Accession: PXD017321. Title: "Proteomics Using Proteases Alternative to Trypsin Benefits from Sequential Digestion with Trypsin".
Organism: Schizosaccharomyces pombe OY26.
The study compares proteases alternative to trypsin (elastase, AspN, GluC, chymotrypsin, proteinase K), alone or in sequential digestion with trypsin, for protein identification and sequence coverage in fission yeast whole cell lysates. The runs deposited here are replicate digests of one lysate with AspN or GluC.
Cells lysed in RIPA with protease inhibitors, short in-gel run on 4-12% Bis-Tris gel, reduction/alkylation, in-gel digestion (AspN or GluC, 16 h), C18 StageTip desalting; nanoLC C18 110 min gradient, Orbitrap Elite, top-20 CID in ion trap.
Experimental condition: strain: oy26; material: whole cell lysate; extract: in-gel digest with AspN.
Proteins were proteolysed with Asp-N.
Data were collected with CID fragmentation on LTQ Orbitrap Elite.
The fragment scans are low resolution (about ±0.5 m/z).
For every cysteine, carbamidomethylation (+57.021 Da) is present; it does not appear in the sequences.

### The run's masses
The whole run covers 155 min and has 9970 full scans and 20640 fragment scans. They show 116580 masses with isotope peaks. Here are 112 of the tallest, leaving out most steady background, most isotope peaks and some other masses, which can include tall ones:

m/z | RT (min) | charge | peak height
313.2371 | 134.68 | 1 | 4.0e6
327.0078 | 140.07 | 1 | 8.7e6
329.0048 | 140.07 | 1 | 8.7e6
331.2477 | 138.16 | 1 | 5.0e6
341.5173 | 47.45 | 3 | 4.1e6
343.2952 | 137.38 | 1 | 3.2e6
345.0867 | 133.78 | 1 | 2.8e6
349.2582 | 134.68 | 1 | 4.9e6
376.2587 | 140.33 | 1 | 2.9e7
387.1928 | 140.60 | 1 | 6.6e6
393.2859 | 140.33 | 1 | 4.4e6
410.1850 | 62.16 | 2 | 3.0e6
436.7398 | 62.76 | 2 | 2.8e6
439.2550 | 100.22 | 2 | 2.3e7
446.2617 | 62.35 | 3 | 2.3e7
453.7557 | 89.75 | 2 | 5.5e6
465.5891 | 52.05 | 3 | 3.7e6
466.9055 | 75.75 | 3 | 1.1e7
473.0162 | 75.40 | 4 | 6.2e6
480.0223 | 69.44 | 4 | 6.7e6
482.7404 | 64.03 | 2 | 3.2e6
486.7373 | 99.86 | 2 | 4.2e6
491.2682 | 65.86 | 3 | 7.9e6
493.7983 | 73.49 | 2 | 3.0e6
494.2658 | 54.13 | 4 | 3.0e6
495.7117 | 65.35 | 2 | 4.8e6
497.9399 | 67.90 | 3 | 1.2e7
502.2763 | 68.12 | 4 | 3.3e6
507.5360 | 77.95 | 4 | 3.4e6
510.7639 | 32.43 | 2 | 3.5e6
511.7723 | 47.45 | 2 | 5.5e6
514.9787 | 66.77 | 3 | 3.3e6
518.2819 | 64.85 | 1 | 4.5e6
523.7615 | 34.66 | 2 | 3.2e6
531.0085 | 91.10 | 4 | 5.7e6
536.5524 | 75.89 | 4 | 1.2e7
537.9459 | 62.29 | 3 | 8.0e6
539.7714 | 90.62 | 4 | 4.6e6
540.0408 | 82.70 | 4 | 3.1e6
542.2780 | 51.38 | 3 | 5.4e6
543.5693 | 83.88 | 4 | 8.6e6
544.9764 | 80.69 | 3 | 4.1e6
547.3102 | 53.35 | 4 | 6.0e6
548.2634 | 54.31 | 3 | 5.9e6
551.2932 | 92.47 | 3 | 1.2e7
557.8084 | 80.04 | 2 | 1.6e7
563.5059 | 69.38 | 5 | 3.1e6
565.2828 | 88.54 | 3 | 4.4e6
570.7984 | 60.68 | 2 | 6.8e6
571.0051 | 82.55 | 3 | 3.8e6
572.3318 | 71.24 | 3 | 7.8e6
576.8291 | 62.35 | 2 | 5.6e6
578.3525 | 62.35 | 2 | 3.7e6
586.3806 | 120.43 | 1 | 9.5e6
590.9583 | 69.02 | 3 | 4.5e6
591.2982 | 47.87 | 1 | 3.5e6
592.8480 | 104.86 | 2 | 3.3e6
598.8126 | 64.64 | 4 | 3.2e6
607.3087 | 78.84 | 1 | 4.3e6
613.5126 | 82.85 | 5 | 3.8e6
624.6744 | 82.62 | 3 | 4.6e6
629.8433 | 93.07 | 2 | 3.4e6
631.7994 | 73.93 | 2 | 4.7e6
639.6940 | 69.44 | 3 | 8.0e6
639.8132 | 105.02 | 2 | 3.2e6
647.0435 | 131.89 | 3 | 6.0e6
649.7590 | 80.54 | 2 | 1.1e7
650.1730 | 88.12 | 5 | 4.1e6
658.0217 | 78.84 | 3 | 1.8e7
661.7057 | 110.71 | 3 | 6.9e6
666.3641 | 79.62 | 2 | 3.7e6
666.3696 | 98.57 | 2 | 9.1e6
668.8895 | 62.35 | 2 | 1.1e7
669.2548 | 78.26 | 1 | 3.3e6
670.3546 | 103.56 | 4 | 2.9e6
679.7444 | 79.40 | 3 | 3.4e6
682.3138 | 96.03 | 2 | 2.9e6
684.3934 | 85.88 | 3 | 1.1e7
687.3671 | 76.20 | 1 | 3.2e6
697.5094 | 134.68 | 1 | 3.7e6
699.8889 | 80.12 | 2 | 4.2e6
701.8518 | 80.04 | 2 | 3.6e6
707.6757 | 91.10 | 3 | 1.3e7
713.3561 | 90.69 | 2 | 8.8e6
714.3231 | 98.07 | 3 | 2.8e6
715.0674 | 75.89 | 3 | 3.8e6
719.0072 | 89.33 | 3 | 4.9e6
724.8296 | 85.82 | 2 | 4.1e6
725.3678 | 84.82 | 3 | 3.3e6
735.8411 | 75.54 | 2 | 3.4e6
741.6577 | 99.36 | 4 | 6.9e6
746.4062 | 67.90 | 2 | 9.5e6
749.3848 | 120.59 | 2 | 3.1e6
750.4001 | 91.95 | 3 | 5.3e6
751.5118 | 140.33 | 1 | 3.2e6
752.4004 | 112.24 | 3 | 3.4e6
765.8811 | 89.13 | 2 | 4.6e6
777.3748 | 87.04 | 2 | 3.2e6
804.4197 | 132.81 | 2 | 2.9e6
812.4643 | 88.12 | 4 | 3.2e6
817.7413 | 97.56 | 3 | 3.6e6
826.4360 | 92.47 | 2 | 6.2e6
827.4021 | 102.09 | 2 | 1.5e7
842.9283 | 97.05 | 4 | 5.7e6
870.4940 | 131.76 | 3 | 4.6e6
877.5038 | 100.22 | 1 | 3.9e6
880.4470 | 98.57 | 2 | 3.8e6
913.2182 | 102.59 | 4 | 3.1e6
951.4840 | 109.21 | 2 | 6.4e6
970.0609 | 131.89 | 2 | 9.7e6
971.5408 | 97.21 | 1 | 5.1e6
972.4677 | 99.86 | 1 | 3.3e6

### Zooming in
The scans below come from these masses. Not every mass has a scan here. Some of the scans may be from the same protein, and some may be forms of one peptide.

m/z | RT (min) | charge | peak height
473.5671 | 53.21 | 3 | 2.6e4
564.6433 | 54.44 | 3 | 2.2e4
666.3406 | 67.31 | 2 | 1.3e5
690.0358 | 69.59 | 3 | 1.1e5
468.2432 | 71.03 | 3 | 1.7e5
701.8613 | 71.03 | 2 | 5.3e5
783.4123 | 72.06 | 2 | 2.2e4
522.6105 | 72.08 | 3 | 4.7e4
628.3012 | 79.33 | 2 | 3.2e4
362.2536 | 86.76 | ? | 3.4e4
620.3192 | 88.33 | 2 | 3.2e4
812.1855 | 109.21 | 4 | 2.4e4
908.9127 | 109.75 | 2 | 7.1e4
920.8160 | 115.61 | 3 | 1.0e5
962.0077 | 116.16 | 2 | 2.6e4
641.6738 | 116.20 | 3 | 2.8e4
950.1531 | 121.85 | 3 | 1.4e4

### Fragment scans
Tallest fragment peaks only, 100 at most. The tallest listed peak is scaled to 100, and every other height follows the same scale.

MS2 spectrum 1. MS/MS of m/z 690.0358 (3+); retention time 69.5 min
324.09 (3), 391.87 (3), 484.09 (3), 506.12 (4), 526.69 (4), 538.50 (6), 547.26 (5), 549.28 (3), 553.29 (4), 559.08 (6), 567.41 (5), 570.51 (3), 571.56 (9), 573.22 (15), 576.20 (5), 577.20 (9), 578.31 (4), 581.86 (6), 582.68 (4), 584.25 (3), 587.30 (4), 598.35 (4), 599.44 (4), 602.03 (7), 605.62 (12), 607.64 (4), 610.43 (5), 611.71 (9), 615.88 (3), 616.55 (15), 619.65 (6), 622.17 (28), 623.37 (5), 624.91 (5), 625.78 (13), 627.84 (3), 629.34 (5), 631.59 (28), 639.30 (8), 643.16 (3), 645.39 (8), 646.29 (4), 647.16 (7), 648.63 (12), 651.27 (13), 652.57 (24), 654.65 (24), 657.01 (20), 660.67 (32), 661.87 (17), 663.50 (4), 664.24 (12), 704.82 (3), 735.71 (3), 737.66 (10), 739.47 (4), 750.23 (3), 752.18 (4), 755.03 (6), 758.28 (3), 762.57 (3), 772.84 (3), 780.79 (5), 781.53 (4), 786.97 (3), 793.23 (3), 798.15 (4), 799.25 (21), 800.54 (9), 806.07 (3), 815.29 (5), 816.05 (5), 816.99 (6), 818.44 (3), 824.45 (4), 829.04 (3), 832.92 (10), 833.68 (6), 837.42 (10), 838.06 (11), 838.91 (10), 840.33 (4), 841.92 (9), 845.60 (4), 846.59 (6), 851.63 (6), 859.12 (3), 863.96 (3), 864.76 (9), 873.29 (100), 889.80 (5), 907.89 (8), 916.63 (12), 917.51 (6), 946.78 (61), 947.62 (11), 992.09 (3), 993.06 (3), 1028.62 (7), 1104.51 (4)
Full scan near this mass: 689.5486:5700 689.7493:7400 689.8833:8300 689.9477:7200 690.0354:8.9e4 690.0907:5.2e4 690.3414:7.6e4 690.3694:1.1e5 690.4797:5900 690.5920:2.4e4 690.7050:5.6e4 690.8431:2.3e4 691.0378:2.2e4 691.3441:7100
Suggested sequence: DTQRLGQPAHKAGLSLAFSA
How sure: very strong
Lower-ranked matches: none close
Peak annotations: 324.09 y3, 577.20 y6-H2O, 578.31 y6-H2O iso1, 631.59 b18³⁺, 652.57 b12²⁺, 660.67 b19³⁺, 737.66 b14²⁺, 799.25 b7, 837.42 b16²⁺, 873.29 b17²⁺, 946.78 b18²⁺, 1104.51 b10

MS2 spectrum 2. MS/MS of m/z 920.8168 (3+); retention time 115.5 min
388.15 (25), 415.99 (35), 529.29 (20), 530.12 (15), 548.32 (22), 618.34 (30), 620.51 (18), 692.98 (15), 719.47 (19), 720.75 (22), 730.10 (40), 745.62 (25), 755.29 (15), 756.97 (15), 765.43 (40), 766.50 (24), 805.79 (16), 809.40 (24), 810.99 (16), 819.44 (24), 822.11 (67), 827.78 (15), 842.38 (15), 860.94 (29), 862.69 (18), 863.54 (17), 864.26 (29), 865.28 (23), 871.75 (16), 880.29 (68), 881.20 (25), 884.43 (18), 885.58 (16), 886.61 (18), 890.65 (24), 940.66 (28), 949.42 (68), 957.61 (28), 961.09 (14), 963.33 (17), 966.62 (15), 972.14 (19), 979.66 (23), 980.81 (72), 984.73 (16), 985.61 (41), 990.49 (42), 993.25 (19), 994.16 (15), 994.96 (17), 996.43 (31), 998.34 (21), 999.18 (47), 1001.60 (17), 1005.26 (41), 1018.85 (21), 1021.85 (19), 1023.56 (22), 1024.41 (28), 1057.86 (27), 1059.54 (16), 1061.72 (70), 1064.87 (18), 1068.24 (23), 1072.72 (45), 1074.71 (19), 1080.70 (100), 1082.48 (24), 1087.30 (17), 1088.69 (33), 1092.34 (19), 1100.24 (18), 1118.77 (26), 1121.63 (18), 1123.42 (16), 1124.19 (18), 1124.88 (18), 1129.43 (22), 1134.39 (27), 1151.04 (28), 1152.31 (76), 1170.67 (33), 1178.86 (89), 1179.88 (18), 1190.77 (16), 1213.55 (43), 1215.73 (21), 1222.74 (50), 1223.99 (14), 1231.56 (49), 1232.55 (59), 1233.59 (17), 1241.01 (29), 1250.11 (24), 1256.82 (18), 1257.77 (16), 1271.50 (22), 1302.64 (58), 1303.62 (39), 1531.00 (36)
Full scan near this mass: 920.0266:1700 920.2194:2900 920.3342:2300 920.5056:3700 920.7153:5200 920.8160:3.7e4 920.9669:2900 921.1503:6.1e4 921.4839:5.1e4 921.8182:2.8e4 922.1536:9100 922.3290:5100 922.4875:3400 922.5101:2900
Suggested sequence: DFPVGATLLSVRTTAPNGVVFNVSGNQ
How sure: very strong
Lower-ranked matches: none close
Peak annotations: 388.15 y4-NH3, 618.34 y6, 730.10 b14²⁺, 765.43 y7 or b15²⁺, 864.26 y8, 880.29 y17²⁺, 890.65 b18-H2O²⁺, 949.42 b19²⁺, 963.33 y9, 980.81 y19²⁺, 1001.60 b10, 1123.42 y22²⁺, 1129.43 b22²⁺, 1134.39 y11, 1178.86 b23²⁺, 1231.56 y12, 1256.82 b12, 1257.77 b12 iso1, 1302.64 y13, 1303.62 y13 iso1

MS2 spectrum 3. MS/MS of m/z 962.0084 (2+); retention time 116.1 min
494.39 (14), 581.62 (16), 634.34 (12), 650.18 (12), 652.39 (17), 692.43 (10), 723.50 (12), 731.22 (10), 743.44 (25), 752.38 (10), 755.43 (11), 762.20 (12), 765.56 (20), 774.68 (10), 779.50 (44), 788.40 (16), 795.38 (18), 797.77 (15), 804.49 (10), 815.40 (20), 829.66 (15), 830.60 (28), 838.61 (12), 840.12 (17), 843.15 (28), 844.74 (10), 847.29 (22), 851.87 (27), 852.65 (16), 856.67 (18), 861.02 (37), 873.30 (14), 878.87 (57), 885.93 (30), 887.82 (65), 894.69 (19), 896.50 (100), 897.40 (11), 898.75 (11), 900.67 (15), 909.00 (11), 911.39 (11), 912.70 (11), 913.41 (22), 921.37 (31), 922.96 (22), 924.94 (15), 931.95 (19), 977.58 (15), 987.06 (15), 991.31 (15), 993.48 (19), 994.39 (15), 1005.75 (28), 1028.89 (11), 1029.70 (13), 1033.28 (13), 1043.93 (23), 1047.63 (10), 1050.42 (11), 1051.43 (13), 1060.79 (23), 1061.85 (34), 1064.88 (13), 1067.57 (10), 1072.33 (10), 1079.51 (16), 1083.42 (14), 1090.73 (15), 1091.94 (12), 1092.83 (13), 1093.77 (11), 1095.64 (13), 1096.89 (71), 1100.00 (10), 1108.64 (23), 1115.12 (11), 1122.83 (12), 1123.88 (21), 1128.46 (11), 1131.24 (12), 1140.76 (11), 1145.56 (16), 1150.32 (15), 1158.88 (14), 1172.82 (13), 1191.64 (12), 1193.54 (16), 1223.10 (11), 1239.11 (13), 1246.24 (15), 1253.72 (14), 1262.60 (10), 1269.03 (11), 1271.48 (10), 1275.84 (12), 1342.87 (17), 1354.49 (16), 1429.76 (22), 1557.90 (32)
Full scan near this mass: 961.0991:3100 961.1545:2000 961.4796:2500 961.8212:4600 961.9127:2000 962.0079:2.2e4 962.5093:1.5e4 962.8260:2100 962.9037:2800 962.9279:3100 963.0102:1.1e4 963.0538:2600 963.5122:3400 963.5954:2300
Suggested sequence: DAASTANAITLELASKYAL
How sure: very strong
Lower-ranked matches: none close
Peak annotations: 494.39 y4, 652.39 y6, 765.56 y7, 779.50 b16²⁺, 815.40 b9, 861.02 b17²⁺, 896.50 b18²⁺, 1108.64 y10, 1253.72 b13-H2O, 1429.76 b15, 1557.90 b16

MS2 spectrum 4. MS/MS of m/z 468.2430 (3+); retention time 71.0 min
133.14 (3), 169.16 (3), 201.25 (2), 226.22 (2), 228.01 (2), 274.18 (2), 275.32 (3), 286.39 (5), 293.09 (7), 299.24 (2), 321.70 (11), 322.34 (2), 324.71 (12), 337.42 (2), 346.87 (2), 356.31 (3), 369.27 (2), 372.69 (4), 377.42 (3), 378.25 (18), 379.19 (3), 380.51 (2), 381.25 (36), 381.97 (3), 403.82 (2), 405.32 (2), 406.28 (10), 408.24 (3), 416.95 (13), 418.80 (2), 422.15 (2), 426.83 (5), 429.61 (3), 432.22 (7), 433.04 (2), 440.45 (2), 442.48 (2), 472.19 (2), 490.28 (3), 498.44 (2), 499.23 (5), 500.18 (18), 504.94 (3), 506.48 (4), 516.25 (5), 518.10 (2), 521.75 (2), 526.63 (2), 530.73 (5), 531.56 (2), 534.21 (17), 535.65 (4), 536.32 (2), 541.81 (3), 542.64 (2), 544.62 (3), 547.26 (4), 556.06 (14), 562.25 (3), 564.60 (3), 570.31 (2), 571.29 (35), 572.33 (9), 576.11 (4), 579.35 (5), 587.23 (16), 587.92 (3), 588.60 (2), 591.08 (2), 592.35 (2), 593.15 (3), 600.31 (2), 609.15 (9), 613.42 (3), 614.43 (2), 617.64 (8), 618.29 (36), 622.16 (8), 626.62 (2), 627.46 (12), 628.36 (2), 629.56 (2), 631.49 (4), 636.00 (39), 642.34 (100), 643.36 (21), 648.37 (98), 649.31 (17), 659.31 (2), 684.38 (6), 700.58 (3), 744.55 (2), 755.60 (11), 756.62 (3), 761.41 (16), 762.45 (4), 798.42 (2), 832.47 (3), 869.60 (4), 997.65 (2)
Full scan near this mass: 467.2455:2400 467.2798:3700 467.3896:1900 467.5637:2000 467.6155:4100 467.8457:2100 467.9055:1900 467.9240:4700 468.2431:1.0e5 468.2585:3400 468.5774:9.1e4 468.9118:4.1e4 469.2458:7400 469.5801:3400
Suggested sequence: APPAYAAINKLCN
How sure: very strong
Lower-ranked matches: none close
Peak annotations: 133.14 y1, 169.16 b2, 293.09 y2, 321.70 b7²⁺, 324.71 y5²⁺, 378.25 b8²⁺, 381.25 y6²⁺, 406.28 y3, 416.95 y7²⁺, 500.18 b5, 516.25 y4-H2O, 534.21 y4, 556.06 b11²⁺, 571.29 b6, 572.33 b6 iso1, 618.29 y11²⁺, 636.00 b12²⁺, 642.34 b7, 643.36 b7 iso1, 648.37 y5, 649.31 y5 iso1, 761.41 y6, 762.45 y6 iso1, 832.47 y7, 869.60 b9, 997.65 b10

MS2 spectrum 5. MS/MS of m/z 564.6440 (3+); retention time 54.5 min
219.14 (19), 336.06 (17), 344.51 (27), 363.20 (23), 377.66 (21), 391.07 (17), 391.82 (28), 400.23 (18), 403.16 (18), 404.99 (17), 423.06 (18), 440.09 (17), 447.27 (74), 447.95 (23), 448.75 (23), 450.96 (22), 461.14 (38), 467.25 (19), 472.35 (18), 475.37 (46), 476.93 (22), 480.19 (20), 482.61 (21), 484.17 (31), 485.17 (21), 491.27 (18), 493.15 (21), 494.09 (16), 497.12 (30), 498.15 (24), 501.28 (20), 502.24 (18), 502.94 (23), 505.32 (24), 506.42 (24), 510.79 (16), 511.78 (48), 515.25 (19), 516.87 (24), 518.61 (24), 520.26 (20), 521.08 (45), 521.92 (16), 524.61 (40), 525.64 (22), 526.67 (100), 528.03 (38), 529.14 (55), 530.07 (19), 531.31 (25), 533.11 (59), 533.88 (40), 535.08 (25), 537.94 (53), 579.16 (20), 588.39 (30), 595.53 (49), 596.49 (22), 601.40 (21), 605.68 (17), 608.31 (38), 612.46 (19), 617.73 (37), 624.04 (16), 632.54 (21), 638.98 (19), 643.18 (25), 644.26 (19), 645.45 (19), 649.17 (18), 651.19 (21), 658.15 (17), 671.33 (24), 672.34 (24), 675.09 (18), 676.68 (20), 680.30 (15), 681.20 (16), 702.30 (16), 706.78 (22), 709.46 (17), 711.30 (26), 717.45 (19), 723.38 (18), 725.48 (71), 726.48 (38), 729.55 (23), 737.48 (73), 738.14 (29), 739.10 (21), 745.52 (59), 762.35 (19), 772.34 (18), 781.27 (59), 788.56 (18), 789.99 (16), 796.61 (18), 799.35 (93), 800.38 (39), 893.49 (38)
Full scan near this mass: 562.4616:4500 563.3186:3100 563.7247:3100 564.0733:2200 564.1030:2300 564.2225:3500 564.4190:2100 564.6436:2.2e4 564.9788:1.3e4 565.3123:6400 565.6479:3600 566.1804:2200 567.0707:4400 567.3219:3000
Suggested sequence: DTQRLGQPAHKAGLSL
How sure: very strong
Lower-ranked matches: none close
Peak annotations: 219.14 y2, 447.27 y9²⁺, 484.17 b9²⁺ or b4-NH3, 501.28 b4, 511.78 y10²⁺, 521.08 b15³⁺, 526.67 y15³⁺, 588.39 y6, 671.33 b6, 725.48 y7, 726.48 y7 iso1, 737.48 b14²⁺, 799.35 b7, 800.38 b7 iso1, 893.49 y9

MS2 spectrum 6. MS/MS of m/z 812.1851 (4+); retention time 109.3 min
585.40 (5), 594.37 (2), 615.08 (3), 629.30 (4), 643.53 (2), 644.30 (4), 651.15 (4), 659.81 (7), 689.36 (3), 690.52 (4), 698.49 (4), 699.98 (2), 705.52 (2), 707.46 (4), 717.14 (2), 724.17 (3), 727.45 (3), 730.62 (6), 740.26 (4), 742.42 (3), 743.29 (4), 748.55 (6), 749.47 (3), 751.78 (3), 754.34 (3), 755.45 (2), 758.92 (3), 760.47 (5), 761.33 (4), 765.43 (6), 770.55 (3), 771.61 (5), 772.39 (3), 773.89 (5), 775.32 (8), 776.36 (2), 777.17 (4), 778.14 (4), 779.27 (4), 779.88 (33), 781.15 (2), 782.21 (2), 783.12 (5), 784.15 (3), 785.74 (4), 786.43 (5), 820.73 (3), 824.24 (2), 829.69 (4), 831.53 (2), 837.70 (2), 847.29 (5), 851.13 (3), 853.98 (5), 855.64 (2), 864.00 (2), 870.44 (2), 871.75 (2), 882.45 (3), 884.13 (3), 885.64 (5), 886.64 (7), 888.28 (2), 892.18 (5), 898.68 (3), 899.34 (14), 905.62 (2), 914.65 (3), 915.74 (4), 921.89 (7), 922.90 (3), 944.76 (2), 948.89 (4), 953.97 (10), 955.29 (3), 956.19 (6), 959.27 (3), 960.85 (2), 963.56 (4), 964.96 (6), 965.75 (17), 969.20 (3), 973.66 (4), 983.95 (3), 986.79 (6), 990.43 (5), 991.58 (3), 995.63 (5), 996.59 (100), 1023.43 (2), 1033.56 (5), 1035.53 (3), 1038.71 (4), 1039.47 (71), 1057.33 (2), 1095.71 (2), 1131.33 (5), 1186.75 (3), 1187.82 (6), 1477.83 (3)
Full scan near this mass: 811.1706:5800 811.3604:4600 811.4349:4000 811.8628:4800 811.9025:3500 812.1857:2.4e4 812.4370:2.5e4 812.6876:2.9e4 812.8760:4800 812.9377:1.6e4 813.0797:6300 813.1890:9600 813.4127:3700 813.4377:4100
Suggested sequence: DKIQVAKGPSLGTNFTLASPYAILAHYQEL
How sure: very strong
Lower-ranked matches: none close
Peak annotations: 689.36 y5

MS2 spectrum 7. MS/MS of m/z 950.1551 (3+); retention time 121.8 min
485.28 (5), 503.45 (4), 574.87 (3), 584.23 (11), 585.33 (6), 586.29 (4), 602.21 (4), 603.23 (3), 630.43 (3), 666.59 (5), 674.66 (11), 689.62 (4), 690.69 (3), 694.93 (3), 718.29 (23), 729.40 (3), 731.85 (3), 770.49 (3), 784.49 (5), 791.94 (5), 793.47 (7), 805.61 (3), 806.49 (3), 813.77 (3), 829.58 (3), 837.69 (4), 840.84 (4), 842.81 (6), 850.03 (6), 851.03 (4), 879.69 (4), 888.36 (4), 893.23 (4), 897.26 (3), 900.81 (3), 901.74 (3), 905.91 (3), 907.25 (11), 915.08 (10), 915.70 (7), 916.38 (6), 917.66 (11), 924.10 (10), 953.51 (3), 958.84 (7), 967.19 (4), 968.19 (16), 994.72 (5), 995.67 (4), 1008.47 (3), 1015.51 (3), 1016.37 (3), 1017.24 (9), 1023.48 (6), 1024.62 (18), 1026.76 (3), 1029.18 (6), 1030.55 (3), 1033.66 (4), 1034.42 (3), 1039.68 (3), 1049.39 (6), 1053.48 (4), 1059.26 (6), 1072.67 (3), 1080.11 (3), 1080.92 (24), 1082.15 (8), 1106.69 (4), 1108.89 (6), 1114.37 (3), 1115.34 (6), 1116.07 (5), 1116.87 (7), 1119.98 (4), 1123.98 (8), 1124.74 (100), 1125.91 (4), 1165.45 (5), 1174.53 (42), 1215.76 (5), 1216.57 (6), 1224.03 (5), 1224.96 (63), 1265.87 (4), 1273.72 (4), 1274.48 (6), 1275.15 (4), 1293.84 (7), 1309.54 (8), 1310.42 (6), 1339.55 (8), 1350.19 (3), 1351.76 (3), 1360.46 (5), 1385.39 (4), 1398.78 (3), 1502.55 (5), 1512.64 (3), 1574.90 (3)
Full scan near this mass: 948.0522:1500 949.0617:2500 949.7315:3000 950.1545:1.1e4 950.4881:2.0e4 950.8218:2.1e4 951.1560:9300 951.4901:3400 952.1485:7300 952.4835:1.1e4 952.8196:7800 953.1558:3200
Suggested sequence: [Acetyl]-MEVTVSNLSYTFSPKQPLSLDHVTL
How sure: very strong
Lower-ranked matches: none close
Peak annotations: 584.23 y5 or b5-H2O, 602.21 b5, 674.66 y12²⁺, 718.29 y13²⁺, 784.49 y7, 916.38 b8, 1080.92 y19²⁺

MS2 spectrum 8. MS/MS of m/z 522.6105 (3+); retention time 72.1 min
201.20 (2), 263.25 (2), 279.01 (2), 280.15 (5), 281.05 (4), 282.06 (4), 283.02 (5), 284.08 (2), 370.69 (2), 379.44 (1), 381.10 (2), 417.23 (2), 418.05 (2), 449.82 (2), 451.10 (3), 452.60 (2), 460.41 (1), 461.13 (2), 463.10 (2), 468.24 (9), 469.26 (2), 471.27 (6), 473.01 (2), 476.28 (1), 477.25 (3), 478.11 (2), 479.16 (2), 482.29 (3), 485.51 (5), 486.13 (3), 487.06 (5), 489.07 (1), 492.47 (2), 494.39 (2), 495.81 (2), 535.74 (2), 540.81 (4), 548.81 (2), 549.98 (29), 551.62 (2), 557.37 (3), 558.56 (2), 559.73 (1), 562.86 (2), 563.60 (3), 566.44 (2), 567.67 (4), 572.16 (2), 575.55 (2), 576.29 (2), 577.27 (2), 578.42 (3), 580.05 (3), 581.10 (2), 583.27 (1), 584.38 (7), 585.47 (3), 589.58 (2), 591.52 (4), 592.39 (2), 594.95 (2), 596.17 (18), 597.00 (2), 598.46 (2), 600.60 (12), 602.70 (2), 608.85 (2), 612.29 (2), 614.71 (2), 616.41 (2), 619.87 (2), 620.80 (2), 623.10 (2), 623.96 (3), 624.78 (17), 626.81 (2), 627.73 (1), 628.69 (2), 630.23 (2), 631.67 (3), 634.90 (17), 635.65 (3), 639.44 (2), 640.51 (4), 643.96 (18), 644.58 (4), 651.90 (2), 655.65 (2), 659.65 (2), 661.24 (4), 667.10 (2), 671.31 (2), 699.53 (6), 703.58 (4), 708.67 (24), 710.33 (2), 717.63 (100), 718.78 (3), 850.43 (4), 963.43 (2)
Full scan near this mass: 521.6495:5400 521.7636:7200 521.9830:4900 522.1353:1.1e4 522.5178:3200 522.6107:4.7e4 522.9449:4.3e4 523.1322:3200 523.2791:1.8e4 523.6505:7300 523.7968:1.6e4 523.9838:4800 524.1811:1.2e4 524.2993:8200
Suggested sequence: DAKGVISGKLETSFN
How sure: very strong
Lower-ranked matches: none close
Peak annotations: 280.15 y2, 468.24 y4, 469.26 y4 iso1, 471.27 b5, 549.98 b11²⁺, 584.38 b6, 585.47 b6 iso1, 600.60 b12²⁺, 634.90 b13-H2O²⁺, 643.96 b13²⁺, 671.31 b7, 708.67 b14-H2O²⁺, 717.63 b14²⁺

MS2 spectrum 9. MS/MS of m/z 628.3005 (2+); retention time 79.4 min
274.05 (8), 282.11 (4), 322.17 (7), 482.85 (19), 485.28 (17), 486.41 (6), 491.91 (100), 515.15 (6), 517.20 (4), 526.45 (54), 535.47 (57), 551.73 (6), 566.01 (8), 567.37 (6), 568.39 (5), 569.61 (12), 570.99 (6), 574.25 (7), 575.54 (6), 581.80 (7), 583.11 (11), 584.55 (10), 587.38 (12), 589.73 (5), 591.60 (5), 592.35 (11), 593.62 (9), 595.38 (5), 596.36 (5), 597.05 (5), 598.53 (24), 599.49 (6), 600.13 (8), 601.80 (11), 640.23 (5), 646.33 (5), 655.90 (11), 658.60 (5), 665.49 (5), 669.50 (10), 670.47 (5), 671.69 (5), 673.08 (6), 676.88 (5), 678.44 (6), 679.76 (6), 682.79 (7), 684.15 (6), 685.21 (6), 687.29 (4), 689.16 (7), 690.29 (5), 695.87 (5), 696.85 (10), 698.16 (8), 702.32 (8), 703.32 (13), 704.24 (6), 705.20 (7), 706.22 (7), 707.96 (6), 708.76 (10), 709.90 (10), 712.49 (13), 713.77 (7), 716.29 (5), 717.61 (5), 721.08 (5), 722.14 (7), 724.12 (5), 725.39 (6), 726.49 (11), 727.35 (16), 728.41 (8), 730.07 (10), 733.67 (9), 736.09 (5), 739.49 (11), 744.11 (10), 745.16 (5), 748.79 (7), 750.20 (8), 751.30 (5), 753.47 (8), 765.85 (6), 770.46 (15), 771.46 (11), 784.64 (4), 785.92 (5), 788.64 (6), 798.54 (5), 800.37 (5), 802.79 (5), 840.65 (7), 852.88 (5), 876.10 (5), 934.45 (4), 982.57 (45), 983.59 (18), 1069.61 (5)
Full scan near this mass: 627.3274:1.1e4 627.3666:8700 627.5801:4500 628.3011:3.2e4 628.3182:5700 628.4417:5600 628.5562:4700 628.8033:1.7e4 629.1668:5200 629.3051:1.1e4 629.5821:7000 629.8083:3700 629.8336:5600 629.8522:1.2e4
Suggested sequence: DASPDTALYFR
How sure: very strong
Lower-ranked matches: none close
Peak annotations: 274.05 b3, 322.17 y2, 485.28 y3, 491.91 y8²⁺, 526.45 y9-H2O²⁺, 535.47 y9²⁺, 587.38 b6, 598.53 y4, 599.49 y4 iso1, 669.50 y5, 670.47 y5 iso1, 753.47 b8-H2O or y6-NH3, 770.46 y6, 934.45 b9, 982.57 y8, 983.59 y8 iso1, 1069.61 y9

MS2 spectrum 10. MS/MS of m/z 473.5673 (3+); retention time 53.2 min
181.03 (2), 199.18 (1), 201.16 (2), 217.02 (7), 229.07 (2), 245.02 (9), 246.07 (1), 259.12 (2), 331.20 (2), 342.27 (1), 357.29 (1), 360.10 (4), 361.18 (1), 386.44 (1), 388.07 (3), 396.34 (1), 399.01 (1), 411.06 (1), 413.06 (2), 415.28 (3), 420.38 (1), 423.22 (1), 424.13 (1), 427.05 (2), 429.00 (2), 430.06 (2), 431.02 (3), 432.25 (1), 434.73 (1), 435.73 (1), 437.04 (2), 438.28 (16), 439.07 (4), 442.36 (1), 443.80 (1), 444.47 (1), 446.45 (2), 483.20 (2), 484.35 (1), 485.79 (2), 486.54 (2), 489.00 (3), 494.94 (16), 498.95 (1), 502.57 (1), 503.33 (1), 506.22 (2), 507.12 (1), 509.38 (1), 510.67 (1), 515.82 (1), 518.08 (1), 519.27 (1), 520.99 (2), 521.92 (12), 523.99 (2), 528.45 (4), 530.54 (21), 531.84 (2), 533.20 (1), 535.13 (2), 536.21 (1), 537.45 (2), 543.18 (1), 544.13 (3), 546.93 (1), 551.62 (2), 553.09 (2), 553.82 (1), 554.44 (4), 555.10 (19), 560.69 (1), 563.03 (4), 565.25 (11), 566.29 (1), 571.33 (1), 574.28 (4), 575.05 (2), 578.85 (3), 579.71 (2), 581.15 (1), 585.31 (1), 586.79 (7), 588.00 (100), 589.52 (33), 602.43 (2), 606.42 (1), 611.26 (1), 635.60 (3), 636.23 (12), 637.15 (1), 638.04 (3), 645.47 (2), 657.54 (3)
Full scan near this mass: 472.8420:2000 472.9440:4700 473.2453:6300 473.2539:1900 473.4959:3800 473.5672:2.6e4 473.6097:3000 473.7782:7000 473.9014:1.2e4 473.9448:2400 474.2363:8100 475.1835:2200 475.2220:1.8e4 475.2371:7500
Suggested sequence: DEDALTLERNSR
How sure: very strong
Lower-ranked matches: none close
Peak annotations: 217.02 a2, 245.02 b2, 360.10 b3, 361.18 b3 iso1, 431.02 b4, 438.28 y7²⁺, 494.94 y8²⁺, 530.54 y9²⁺, 544.13 b5, 588.00 y10²⁺

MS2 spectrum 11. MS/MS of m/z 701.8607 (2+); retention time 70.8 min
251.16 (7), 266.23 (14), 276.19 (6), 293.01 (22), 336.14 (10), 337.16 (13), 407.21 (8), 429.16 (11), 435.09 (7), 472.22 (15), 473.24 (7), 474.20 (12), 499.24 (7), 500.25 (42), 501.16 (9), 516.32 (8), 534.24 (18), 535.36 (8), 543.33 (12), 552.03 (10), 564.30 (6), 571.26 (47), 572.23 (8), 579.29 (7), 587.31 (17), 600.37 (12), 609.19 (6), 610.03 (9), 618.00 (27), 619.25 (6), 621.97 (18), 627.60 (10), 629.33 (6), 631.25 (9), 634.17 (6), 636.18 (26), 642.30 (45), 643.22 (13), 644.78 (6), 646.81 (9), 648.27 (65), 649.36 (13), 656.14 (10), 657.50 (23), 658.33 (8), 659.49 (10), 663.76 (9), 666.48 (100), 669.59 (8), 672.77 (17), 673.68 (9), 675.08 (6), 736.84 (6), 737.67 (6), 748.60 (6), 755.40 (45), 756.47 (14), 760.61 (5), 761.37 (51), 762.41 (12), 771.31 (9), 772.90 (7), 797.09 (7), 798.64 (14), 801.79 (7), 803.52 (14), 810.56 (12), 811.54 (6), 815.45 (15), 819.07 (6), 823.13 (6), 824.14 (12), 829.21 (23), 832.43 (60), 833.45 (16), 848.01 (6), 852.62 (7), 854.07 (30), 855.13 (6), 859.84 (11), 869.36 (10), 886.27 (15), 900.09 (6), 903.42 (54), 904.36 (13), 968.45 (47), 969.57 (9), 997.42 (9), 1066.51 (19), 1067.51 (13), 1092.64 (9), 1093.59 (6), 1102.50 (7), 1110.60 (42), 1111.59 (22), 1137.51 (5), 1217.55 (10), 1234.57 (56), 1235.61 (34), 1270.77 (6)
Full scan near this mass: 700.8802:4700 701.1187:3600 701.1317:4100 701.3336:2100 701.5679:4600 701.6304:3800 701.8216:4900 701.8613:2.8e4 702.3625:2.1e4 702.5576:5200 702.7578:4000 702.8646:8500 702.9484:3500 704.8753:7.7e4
The same neutral mass as scan 4, at another charge and at about the same time. Shared peaks include scan 4's b9, b10, y2, y4, y5, y6, y7 and y11²⁺.
Suggested sequence: APPAYAAINKLCN
How sure: very strong
Lower-ranked matches: none close
Peak annotations: 266.23 b3, 293.01 y2, 337.16 b4, 472.22 a5, 500.25 b5, 501.16 b5 iso1, 516.32 y4-H2O, 534.24 y4, 535.36 y4 iso1, 571.26 b6, 572.23 b6 iso1, 618.00 y11²⁺, 631.25 y5-NH3, 642.30 b7, 643.22 b7 iso1, 648.27 y5, 649.36 y5 iso1, 666.48 y12²⁺, 755.40 b8, 756.47 b8 iso1, 761.37 y6, 762.41 y6 iso1, 832.43 y7, 833.45 y7 iso1, 869.36 b9, 903.42 y8, 904.36 y8 iso1, 997.42 b10, 1066.51 y9, 1067.51 y9 iso1, 1092.64 b11-H2O, 1110.60 b11, 1111.59 b11 iso1, 1137.51 y10, 1217.55 y11-NH3, 1234.57 y11, 1235.61 y11 iso1, 1270.77 b12

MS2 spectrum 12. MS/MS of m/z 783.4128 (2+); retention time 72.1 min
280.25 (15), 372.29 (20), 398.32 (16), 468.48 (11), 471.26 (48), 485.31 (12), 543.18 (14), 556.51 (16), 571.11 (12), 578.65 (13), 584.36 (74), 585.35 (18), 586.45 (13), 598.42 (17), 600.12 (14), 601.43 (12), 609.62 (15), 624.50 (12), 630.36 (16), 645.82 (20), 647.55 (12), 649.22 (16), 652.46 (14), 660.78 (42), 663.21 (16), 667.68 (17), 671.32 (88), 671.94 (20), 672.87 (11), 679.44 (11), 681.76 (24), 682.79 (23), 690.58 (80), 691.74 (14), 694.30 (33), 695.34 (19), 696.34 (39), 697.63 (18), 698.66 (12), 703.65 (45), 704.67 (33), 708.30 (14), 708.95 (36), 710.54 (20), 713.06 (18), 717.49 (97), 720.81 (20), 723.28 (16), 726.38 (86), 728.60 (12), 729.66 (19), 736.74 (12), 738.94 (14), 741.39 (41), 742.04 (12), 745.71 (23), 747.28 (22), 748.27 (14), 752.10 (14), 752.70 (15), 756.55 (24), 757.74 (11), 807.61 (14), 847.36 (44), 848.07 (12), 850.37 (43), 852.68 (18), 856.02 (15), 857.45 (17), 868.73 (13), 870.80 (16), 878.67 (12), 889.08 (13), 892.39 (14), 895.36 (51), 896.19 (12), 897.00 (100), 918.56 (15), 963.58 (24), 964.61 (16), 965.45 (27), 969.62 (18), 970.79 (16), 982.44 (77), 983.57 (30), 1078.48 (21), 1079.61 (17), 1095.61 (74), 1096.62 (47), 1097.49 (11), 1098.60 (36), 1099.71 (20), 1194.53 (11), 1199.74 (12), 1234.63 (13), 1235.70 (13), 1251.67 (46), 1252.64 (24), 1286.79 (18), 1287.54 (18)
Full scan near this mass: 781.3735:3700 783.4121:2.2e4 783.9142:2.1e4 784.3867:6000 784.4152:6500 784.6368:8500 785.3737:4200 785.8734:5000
Same neutral mass as scan 8, in a different charge state and at about the same time. Recurring here: scan 8's b5, b6, b7, b14²⁺ and y2.
Suggested sequence: DAKGVISGKLETSFN
How sure: very strong
Lower-ranked matches: none close
Peak annotations: 280.25 y2, 372.29 b4, 471.26 b5, 584.36 b6, 585.35 b6 iso1, 671.32 b7, 690.58 y13²⁺, 717.49 b14²⁺, 726.38 y14²⁺, 895.36 y8, 896.19 y8 iso1, 965.45 y9-NH3, 969.62 b10, 982.44 y9, 983.57 y9 iso1, 1095.61 y10, 1096.62 y10 iso1, 1098.60 b11, 1099.71 b11 iso1, 1194.53 y11, 1199.74 b12, 1234.63 y12-NH3, 1251.67 y12, 1252.64 y12 iso1, 1286.79 b13

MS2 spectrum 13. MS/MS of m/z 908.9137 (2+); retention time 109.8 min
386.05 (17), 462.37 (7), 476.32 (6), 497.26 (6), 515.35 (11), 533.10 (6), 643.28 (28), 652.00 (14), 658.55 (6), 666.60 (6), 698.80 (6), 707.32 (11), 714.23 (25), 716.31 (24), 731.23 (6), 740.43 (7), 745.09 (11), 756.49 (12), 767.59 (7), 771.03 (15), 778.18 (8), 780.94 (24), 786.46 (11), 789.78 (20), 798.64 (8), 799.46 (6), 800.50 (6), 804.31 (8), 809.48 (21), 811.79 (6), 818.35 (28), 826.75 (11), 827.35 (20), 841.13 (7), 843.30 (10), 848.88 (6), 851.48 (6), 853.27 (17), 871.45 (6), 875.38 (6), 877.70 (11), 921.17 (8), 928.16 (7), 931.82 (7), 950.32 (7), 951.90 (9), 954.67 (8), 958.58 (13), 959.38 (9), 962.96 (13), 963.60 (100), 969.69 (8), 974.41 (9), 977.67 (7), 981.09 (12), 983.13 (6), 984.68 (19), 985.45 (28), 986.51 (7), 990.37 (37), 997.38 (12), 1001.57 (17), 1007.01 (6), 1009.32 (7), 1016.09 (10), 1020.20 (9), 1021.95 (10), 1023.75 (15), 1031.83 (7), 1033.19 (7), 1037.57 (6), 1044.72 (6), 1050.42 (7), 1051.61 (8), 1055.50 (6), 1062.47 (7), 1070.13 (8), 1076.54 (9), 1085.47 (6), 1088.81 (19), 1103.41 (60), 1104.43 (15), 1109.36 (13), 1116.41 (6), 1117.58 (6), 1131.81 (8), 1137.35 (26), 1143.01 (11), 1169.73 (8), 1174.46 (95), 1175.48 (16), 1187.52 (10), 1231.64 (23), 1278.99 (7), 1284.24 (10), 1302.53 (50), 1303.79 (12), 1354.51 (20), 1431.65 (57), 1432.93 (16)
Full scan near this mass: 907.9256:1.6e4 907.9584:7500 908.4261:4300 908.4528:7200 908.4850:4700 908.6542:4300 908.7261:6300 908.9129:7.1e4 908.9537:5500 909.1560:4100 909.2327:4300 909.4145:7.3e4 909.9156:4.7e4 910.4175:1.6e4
Suggested sequence: DFTVGHEGFLAGAEFGY
How sure: very strong
Lower-ranked matches: none close
Peak annotations: 386.05 y3, 643.28 y6, 714.23 y7, 827.35 y8, 843.30 b8, 851.48 y16²⁺, 974.41 y9, 990.37 b9, 1085.47 b10-H2O, 1103.41 b10, 1104.43 b10 iso1, 1174.46 b11, 1175.48 b11 iso1, 1231.64 b12, 1302.53 b13, 1354.51 y13, 1431.65 b14

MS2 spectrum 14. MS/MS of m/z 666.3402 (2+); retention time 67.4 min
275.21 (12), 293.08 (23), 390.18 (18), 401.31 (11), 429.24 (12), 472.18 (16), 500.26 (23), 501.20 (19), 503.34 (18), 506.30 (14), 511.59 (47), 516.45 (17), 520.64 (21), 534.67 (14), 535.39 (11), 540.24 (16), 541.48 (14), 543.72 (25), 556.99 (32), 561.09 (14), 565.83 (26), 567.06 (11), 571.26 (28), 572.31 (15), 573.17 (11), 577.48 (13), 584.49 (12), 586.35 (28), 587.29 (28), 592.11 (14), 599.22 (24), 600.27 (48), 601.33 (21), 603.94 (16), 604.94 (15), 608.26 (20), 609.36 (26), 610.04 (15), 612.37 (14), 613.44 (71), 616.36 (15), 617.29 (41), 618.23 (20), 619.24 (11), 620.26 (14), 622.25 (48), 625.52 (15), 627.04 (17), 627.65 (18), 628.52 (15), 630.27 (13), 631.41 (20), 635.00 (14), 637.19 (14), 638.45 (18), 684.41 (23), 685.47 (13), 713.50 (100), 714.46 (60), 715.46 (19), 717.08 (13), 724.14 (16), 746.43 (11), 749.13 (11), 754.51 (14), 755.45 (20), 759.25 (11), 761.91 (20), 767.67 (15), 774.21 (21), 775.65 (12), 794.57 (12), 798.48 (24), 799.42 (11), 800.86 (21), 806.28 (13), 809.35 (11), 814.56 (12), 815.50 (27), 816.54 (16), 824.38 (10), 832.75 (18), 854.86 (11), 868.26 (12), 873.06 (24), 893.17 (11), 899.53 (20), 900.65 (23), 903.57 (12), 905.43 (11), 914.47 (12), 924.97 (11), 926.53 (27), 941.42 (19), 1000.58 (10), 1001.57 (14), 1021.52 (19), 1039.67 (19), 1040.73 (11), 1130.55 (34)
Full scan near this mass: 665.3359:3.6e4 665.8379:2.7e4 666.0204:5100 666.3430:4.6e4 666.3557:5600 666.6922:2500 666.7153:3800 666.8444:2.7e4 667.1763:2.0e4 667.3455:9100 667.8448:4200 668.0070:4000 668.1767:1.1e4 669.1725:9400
Compared with scan 11, this peptide measures about 71.04 Da lighter. Shared peaks include that scan's y2 and y8. Shifted by that mass: that scan's b5 to 429.24 (b4 here), b6 to 500.26 (b5 here), b7 to 571.26 (b6 here), b8 to 684.41 (b7 here), b9 to 798.48 (b8 here).
Suggested sequence: PPAYAAINKLCN
How sure: very strong
Lower-ranked matches: none close
Peak annotations: 293.08 y2, 429.24 b4, 500.26 b5, 571.26 b6, 600.27 b11²⁺, 630.27 y5-H2O, 684.41 b7, 798.48 b8, 799.42 b8 iso1, 903.57 y8, 926.53 b9, 1039.67 b10, 1040.73 b10 iso1

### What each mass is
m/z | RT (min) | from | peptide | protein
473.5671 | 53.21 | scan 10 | DEDALTLERNSR | SPBC15D4.09c
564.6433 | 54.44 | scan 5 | DTQRLGQPAHKAGLSL | por1
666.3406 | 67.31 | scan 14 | PPAYAAINKLCN | por1
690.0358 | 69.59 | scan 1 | DTQRLGQPAHKAGLSLAFSA | por1
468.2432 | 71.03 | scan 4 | APPAYAAINKLCN | por1
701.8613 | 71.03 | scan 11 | APPAYAAINKLCN | por1
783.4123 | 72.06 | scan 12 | DAKGVISGKLETSFN | por1
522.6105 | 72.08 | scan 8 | DAKGVISGKLETSFN | por1
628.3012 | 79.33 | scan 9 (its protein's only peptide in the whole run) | DASPDTALYFR | cwf11 (rests on one peptide)
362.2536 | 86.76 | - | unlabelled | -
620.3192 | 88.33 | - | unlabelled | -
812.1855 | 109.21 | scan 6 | DKIQVAKGPSLGTNFTLASPYAILAHYQEL | SPBC15D4.09c
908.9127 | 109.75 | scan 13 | DFTVGHEGFLAGAEFGY | por1
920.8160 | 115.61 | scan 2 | DFPVGATLLSVRTTAPNGVVFNVSGNQ | por1
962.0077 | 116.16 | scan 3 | DAASTANAITLELASKYAL | por1
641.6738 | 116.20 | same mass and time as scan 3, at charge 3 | DAASTANAITLELASKYAL | por1
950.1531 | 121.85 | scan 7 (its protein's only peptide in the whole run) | [Acetyl]-MEVTVSNLSYTFSPKQPLSLDHVTL | SPAC20G4.01 (rests on one peptide)

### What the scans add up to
- Scans 1, 2, 3, 4, 5, 8, 11, 12, 13 and 14: 8 peptides of Non-selective voltage-gated ion channel (por1, Q9P544). These scans cover residues 2-14, 20-61, 137-153, 208-226 and 263-282 of its 282 residues.
- Scans 6 and 10: 2 peptides of Probable cystathionine gamma-synthase (SPBC15D4.09c, O74314). These scans cover residues 466-477 and 547-576 of its 610 residues.